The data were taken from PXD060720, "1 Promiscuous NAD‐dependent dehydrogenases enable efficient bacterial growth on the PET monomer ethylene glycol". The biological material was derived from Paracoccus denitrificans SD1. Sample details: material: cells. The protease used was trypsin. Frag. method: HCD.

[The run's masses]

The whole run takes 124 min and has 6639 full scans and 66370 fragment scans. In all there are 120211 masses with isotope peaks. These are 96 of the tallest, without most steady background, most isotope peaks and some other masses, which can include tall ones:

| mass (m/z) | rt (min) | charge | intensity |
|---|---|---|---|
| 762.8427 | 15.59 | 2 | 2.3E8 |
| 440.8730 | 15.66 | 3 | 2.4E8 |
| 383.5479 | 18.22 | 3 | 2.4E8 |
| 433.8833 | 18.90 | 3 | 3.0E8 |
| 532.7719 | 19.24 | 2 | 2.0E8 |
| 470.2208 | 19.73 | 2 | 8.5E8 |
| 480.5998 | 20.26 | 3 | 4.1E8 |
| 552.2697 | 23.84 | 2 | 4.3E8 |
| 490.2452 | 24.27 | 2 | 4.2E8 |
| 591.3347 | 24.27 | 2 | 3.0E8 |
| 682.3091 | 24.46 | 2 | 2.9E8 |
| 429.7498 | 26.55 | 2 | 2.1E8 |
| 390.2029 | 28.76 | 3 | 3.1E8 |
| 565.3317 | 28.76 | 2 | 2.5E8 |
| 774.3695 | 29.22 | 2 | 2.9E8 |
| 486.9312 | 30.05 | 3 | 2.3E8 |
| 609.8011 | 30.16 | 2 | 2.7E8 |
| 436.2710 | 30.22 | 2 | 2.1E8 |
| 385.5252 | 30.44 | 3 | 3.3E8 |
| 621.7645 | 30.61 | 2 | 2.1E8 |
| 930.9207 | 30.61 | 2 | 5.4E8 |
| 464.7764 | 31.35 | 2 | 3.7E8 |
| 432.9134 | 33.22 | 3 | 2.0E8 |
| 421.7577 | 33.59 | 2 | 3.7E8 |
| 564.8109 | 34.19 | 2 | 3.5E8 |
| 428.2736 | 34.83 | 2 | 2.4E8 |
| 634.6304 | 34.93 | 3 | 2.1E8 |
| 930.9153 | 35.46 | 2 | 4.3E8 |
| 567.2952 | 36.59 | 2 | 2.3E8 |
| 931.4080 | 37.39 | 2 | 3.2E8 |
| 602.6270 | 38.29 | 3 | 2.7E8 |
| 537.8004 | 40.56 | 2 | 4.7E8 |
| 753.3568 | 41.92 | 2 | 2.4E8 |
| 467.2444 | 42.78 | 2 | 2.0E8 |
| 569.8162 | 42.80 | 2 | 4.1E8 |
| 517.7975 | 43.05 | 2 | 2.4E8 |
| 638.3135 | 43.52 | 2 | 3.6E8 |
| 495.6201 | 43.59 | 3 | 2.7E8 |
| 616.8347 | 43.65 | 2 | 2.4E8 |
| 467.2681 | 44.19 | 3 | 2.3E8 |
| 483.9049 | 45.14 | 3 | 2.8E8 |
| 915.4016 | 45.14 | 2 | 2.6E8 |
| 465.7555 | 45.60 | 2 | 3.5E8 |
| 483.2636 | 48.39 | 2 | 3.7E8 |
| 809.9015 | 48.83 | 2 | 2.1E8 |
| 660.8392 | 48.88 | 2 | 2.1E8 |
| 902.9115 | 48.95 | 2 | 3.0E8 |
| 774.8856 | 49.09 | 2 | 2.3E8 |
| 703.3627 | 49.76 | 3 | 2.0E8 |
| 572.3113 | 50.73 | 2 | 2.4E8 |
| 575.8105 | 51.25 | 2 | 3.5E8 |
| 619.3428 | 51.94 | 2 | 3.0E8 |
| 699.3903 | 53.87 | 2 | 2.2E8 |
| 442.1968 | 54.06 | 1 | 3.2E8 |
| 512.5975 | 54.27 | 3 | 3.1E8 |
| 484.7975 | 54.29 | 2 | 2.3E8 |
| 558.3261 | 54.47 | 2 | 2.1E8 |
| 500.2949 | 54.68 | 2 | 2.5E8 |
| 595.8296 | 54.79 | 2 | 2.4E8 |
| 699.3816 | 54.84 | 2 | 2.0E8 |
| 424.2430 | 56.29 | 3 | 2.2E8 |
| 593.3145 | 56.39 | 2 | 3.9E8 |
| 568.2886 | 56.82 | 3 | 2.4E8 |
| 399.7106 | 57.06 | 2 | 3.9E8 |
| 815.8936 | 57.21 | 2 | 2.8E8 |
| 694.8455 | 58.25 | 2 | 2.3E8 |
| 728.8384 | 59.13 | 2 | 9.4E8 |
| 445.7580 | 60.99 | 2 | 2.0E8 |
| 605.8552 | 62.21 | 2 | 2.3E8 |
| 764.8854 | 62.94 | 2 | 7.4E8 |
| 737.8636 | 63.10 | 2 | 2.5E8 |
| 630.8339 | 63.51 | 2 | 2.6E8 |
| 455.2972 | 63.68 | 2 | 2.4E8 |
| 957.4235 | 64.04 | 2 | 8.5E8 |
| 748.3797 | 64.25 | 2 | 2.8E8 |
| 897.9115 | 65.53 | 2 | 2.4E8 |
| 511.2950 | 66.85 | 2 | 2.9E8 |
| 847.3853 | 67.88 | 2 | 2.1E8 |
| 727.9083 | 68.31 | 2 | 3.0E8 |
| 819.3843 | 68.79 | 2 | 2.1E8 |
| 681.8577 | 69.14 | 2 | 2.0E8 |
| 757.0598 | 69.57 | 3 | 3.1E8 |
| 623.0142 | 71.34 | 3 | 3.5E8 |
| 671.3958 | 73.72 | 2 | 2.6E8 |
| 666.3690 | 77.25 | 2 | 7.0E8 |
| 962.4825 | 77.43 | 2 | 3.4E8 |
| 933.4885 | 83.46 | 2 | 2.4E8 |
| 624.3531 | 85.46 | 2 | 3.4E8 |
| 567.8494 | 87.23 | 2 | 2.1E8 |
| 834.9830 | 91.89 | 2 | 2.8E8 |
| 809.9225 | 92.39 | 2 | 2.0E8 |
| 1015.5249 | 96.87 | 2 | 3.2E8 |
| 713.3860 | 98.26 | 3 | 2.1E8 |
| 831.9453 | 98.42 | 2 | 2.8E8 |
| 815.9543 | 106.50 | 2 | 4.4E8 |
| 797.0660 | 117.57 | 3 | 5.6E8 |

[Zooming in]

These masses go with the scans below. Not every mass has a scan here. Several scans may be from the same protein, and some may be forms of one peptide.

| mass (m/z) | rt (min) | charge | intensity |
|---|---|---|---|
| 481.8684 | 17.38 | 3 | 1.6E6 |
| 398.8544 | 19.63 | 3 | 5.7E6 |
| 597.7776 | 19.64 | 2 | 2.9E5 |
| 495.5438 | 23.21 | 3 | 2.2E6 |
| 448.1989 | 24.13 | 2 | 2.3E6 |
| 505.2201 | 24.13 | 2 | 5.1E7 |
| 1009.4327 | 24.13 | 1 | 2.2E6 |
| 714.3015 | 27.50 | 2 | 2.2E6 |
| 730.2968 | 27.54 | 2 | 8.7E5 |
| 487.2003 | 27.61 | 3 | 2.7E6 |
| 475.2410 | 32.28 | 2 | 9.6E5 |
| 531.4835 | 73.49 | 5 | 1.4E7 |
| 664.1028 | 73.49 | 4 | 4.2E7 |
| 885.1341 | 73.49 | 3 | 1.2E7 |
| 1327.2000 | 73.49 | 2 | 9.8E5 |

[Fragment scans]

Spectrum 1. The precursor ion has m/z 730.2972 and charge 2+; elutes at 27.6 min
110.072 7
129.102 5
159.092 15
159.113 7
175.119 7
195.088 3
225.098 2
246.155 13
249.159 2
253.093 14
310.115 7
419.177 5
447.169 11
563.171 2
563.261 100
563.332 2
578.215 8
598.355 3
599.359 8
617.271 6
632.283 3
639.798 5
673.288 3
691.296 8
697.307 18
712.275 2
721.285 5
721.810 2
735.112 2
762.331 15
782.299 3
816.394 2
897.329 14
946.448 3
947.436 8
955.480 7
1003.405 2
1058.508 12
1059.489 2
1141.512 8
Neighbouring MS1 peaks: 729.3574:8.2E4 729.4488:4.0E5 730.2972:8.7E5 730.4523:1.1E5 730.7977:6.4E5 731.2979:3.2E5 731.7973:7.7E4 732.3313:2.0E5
Candidate: DHGHM[+15.9949]LACGM[+15.9949]EAR
Match probability: 90%
Source protein: Pyruvate dehydrogenase E1 component subunit alpha (pdhA, A1B8W4)
Peak annotations:
ion	m/z
immonium H	110.072
y1	175.119
a2	225.098
y2	246.155
b2	253.093
b3	310.115
a4	419.177
b4	447.169
prec-H2O²⁺	721.285

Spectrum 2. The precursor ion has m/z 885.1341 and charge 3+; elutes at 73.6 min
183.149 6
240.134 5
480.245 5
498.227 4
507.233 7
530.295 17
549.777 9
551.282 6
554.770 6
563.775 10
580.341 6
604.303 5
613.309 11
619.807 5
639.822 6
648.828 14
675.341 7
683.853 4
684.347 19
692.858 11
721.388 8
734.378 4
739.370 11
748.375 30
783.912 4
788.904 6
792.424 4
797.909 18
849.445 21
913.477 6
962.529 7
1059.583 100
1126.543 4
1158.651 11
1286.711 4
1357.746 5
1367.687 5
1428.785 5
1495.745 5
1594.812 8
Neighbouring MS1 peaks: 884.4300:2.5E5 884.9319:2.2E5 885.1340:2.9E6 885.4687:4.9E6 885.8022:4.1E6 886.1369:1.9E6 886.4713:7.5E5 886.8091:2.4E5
Candidate: EKHFYGGHGIVAAQVPLGAGLAFADK
Match probability: 99%
Source protein: Pyruvate dehydrogenase E1 component subunit alpha (pdhA, A1B8W4)
Peak annotations:
ion	m/z
b2-H2O	240.134
y4	480.245
b9-H2O²⁺	498.227
b9²⁺	507.233
y11²⁺	530.295
y5	551.282
b10-H2O²⁺	554.770
b10²⁺	563.775
b11-H2O²⁺	604.303
b11²⁺	613.309
b12-H2O²⁺	639.822
b12²⁺	648.828
b13-H2O²⁺	675.341
b13²⁺	684.347
y7	721.388
b14-H2O²⁺	739.370
b14²⁺	748.375
b15-H2O²⁺	788.904
y8	792.424
b15²⁺	797.909
y9	849.445
y10	962.529
y11	1059.583
b10	1126.543
y12	1158.651
y13	1286.711
y14	1357.746
b13	1367.687
y15	1428.785
b14	1495.745
b15	1594.812

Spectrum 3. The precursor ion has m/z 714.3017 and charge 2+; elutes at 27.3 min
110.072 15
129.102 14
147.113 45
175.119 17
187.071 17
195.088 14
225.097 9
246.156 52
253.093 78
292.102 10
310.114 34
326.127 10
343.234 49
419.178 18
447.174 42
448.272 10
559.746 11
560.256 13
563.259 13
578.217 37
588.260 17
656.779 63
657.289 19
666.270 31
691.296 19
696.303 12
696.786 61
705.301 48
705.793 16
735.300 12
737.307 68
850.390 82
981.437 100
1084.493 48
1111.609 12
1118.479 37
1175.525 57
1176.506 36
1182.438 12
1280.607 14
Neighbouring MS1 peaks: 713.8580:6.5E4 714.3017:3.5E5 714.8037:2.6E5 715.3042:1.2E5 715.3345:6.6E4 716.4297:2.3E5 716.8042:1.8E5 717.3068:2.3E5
Against scan 1, this peptide measures about 31.99 Da lighter. Shared peaks include scan 1's b2, b3, b4, y1 and y2.
Candidate: DHGHMLACGMEAR
Match probability: 90%
Source protein: Pyruvate dehydrogenase E1 component subunit alpha (pdhA, A1B8W4)
Peak annotations:
ion	m/z
immonium H	110.072
y1	175.119
internal-HG	195.088
a2	225.097
y2	246.156
b2	253.093
b3-H2O	292.102
b3	310.114
internal-GHM	326.127
a4	419.178
b4	447.174
y10²⁺	559.746
y5	563.259
b5	578.217
y11²⁺	588.260
y6	666.270
b6	691.296
prec-H2O²⁺	705.301
prec-NH3²⁺	705.793
y7	737.307
y8	850.390
y9	981.437
y10	1118.479
y11	1175.525
b11	1182.438
Probable second peptide in the scan: DAETDGRLPEPVK [z=2] - y1 147.113, b2 187.071, y3 343.234, b10 1084.493, y10 1111.609, b12 1280.607

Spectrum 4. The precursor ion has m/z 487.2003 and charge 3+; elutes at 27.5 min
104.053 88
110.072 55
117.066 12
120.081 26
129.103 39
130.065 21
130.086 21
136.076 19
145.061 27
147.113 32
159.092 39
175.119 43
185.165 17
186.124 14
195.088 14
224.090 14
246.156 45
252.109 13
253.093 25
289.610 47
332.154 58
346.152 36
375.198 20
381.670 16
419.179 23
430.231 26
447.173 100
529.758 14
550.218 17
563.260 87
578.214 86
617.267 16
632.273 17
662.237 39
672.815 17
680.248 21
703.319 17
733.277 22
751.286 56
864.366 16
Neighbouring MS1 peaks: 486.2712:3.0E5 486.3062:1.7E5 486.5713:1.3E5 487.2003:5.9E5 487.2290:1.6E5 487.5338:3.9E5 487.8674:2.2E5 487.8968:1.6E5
Same neutral mass as scan 1, at another charge and at about the same time. Recurring here: that scan's b2, b4, y1 and y2.
Candidate: DHGHM[+15.9949]LACGM[+15.9949]EAR
Match probability: 90%
Source protein: Pyruvate dehydrogenase E1 component subunit alpha (pdhA, A1B8W4)
Peak annotations:
ion	m/z
immonium M	104.053
immonium H	110.072
y1	175.119
b4²⁺	224.090
y2	246.156
b2	253.093
y3	375.198
a4	419.179
b4	447.173

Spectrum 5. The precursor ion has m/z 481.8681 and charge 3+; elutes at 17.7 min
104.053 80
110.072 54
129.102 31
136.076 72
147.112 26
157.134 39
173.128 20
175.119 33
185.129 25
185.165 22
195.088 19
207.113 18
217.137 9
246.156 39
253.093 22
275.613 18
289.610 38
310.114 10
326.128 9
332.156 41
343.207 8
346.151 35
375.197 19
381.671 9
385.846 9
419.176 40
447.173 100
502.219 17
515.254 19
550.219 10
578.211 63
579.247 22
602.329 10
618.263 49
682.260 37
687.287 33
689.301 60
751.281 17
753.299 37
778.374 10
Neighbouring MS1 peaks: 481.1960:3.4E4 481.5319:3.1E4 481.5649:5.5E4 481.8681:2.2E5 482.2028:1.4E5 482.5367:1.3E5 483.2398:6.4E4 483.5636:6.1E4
Relative to scan 4, the neutral mass is about 16.00 Da lighter. Shared peaks include that scan's b2, b4, y1, y2 and y3.
Candidate: DHGHMLACGM[+15.9949]EAR
Match probability: 90%
Source protein: Pyruvate dehydrogenase E1 component subunit alpha (pdhA, A1B8W4)
Peak annotations:
ion	m/z
immonium M	104.053
immonium H	110.072
internal-LA-CO	157.134
y1	175.119
internal-LA	185.129
internal-HG	195.088
y2	246.156
b2	253.093
b5²⁺	289.610
b3	310.114
internal-GHM	326.128
b6²⁺	346.151
y3	375.197
b7²⁺	381.671
a4	419.176
b4	447.173
y5-CH4SO	515.254
a5	550.219
b5	578.211
y5	579.247
y6-CH4SO	618.263
y6	682.260
y7-CH4SO	689.301
y7	753.299

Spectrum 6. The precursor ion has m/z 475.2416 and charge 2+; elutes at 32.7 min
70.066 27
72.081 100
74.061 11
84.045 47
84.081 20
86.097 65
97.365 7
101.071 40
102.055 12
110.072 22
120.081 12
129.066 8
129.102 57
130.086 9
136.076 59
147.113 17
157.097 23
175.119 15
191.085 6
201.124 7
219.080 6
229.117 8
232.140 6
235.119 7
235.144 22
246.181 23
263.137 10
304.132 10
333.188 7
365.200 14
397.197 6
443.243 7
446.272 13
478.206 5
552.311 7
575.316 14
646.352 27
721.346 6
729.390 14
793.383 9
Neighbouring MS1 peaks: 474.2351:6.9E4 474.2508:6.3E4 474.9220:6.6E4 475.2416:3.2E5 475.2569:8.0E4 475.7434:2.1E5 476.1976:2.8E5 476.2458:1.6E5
Candidate: GVM(ox)AELTGR
Match probability: 99%
Source protein: Pyruvate dehydrogenase E1 component subunit alpha (pdhA, A1B8W4)
Peak annotations:
ion	m/z
immonium V	72.081
immonium T	74.061
immonium E-H2O	84.045
immonium L/I	86.097
immonium E	102.055
a2	129.102
b2	157.097
y1	175.119
internal-M(ox)A-CO	191.085
internal-M(ox)A	219.080
y2	232.140
b3	304.132
y3	333.188
y7-CH4SO²⁺	365.200
y7²⁺	397.197
prec-CH4SO²⁺	443.243
y4	446.272
y5	575.316
y6	646.352
y7-CH4SO	729.390
y7	793.383

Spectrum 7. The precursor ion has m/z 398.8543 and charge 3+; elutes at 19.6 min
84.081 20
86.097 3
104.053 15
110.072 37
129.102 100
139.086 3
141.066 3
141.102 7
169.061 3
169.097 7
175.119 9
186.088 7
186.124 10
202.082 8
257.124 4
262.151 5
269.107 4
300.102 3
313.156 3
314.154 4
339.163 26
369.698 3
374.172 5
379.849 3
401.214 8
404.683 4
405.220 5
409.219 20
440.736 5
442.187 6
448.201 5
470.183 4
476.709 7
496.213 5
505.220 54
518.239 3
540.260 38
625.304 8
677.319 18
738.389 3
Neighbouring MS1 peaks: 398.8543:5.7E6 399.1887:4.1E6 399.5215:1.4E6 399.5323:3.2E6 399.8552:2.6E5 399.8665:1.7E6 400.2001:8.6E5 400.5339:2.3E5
Candidate: GKGGSMHMFSR
Match probability: 99%
Source protein: Pyruvate dehydrogenase E1 component subunit alpha (pdhA, A1B8W4)
Peak annotations:
ion	m/z
immonium K-NH3	84.081
immonium M	104.053
immonium H	110.072
b2-NH3	169.097
y1	175.119
b2	186.124
internal-GGS	202.082
y2	262.151
internal-MH	269.107
y5²⁺	339.163
y10³⁺	379.849
y6²⁺	404.683
y3	409.219
y7²⁺	448.201
y8²⁺	476.709
y9-H2O²⁺	496.213
y9²⁺	505.220
b6	518.239
y4	540.260
y5	677.319

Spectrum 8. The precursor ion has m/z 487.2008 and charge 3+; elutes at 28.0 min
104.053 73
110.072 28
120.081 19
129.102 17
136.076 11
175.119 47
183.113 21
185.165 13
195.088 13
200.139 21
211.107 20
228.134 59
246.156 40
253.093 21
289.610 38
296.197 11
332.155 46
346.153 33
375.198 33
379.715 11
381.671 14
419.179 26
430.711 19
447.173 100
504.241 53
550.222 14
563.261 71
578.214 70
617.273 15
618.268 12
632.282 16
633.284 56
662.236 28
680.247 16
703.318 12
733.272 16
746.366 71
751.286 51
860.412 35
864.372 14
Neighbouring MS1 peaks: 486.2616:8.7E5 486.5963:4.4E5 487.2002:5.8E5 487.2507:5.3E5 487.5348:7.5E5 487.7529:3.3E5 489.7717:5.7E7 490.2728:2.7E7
The same neutral mass as scan 1, in a different charge state and at about the same time. The peaks in common include that scan's b2, b4, y1 and y2.
Candidate: DHGHM[+15.9949]LACGM[+15.9949]EAR
Match probability: 90%
Source protein: Pyruvate dehydrogenase E1 component subunit alpha (pdhA, A1B8W4)
Peak annotations:
ion	m/z
immonium M	104.053
immonium H	110.072
y1	175.119
y2	246.156
b2	253.093
y3	375.198
a4	419.179
b4	447.173
y6-CH4SO	618.268

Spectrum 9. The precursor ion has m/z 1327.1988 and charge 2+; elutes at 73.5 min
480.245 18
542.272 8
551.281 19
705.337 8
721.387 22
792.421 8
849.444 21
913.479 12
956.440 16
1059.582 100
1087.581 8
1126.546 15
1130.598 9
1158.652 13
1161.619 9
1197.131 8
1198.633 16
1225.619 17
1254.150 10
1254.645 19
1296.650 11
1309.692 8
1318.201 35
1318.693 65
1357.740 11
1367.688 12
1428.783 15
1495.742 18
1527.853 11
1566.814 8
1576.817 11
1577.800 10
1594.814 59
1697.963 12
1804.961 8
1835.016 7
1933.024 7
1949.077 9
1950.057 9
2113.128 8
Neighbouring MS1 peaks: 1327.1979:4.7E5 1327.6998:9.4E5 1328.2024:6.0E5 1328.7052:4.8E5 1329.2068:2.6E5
Same neutral mass as scan 2, in a different charge state and at about the same time. Recurring here: that scan's y5, y7, y8, y9, y11, y12, y14 and y15.
Candidate: EKHFYGGHGIVAAQVPLGAGLAFADK
Match probability: 95%
Not ruled out: KEHFYGGHGIVAAQVPLGAGLAFADK - 5%
The order of two neighbouring residues is in doubt.
Source protein: Pyruvate dehydrogenase E1 component subunit alpha (pdhA, A1B8W4)
Peak annotations, assuming the first:
ion	m/z
y4	480.245
b4	542.272
y5	551.281
b5	705.337
y7	721.387
y8	792.421
y9	849.444
b8	956.440
y11	1059.582
b22²⁺	1087.581
b10	1126.546
y12	1158.652
y24²⁺	1198.633
b11	1225.619
b25²⁺	1254.150
b25²⁺ isotope	1254.645
b12	1296.650
prec-H2O²⁺	1318.201
prec-NH3²⁺	1318.693
y14	1357.740
b13	1367.688
y15	1428.783
b14	1495.742
y16	1527.853
a15	1566.814
b15-H2O	1576.817
b15-NH3	1577.800
b15	1594.814
y18	1697.963
b17	1804.961
y19	1835.016
b19	1933.024
y21	1949.077

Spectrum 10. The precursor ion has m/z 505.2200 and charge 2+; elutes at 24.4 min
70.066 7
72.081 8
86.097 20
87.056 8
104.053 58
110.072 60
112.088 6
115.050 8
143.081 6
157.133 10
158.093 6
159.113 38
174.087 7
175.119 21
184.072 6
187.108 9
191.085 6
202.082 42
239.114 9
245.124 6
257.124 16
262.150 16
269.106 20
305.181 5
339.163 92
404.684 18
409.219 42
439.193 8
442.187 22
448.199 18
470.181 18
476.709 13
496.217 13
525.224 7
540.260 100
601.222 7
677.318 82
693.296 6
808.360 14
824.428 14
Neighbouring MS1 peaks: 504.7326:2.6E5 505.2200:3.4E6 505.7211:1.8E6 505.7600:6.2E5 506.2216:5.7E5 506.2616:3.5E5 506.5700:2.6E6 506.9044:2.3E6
Against scan 7, the neutral mass is about 185.12 Da lighter. Recurring here: that scan's y2, y3, y4, y5, y5²⁺, y6²⁺, y7²⁺ and y8²⁺.
Candidate: GGSMHMFSR
Match probability: 99%
Source protein: Pyruvate dehydrogenase E1 component subunit alpha (pdhA, A1B8W4)
Peak annotations:
ion	m/z
a2	87.056
immonium M	104.053
immonium H	110.072
immonium R-NH3	112.088
b2	115.050
y1-NH3	158.093
a3	174.087
y1	175.119
b3-H2O	184.072
b3	202.082
y2-NH3	245.124
y2	262.150
internal-MH	269.106
y5²⁺	339.163
y6²⁺	404.684
y3	409.219
y7-H2O²⁺	439.193
a5	442.187
y7²⁺	448.199
b5	470.181
y8²⁺	476.709
prec-H2O²⁺	496.217
y4	540.260
b6	601.222
y5	677.318
y6	808.360

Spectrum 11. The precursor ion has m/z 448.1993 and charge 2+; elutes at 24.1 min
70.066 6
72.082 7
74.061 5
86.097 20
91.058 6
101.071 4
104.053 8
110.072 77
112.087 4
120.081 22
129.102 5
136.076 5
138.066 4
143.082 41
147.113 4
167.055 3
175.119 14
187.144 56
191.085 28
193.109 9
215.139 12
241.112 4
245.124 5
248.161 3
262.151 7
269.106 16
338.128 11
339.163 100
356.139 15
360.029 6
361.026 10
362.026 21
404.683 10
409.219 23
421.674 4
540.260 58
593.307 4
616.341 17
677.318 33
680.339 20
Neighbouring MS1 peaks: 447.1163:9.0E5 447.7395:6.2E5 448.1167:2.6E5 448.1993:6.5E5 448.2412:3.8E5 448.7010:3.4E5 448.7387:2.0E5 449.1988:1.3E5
Against scan 10, this peptide measures about 114.04 Da lighter. The two peak together, so the shorter may have broken off the longer in the ion source. The peaks in common include scan 10's y1, y2, y3, y4, y5, y5²⁺ and y6²⁺. Moved by the same mass: that scan's b5 to 356.139 (b3 here).
Candidate: SMHMFSR
Match probability: 99%
Source protein: Pyruvate dehydrogenase E1 component subunit alpha (pdhA, A1B8W4)
Peak annotations:
ion	m/z
immonium M	104.053
immonium H	110.072
immonium R-NH3	112.087
immonium F	120.081
y1	175.119
a2	191.085
internal-MH-CO	241.112
y2-NH3	245.124
y2	262.151
internal-MH	269.106
b3-H2O	338.128
y5²⁺	339.163
b3	356.139
y6²⁺	404.683
y3	409.219
y4	540.260
y5	677.318

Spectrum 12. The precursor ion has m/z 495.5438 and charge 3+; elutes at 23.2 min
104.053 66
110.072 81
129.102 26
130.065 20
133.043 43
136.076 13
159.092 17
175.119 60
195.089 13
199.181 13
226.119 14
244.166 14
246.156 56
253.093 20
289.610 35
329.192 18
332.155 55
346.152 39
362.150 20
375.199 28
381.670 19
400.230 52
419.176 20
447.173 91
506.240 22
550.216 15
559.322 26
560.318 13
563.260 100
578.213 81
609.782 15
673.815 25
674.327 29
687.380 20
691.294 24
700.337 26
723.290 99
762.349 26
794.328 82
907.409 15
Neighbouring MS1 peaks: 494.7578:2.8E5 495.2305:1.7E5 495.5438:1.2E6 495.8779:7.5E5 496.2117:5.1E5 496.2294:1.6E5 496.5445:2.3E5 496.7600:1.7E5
Against scan 3, the neutral mass is about 57.02 Da heavier. Shared peaks include that scan's b2, b4, b5 and b6. Moved by the same mass: that scan's y6 to 723.290 (y7 here), y7 to 794.328 (y8 here), y8 to 907.409 (y9 here).
Candidate: DHGHMLACGMEARG
Match probability: 90%
Source protein: Pyruvate dehydrogenase E1 component subunit alpha (pdhA, A1B8W4)
Peak annotations:
ion	m/z
immonium M	104.053
immonium H	110.072
internal-HG	195.089
b2	253.093
b5²⁺	289.610
b6²⁺	346.152
y7²⁺	362.150
b7²⁺	381.670
a4	419.176
b4	447.173
a5	550.216
y5	563.260
b5	578.213
b6	691.294
y7	723.290
y8	794.328
y9	907.409

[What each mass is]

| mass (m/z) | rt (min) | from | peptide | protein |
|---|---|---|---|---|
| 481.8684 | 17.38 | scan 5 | DHGHMLACGM[+15.9949]EAR | pdhA |
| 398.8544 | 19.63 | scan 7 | GKGGSMHMFSR | pdhA |
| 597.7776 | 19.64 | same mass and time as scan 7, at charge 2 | GKGGSMHMFSR | pdhA |
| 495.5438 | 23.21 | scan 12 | DHGHMLACGMEARG | pdhA |
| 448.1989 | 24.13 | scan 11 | SMHMFSR | pdhA |
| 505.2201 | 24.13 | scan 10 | GGSMHMFSR | pdhA |
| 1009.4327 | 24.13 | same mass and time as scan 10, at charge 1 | GGSMHMFSR | pdhA |
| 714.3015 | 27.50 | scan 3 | DHGHMLACGMEAR | pdhA |
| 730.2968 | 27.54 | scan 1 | DHGHM[+15.9949]LACGM[+15.9949]EAR | pdhA |
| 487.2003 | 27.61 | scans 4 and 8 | DHGHM[+15.9949]LACGM[+15.9949]EAR | pdhA |
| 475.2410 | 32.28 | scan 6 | GVM(ox)AELTGR | pdhA |
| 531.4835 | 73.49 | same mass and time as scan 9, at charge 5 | EKHFYGGHGIVAAQVPLGAGLAFADK | pdhA |
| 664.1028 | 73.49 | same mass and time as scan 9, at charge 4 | EKHFYGGHGIVAAQVPLGAGLAFADK | pdhA |
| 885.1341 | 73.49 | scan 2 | EKHFYGGHGIVAAQVPLGAGLAFADK | pdhA |
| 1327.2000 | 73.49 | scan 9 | EKHFYGGHGIVAAQVPLGAGLAFADK | pdhA |

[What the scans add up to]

- Scans 1, 2, 3, 4, 5, 6, 7, 8, 9, 10, 11 and 12: 7 peptides of Pyruvate dehydrogenase E1 component subunit alpha (pdhA, A1B8W4). These scans cover residues 78-99 and 106-142 of its 343 residues.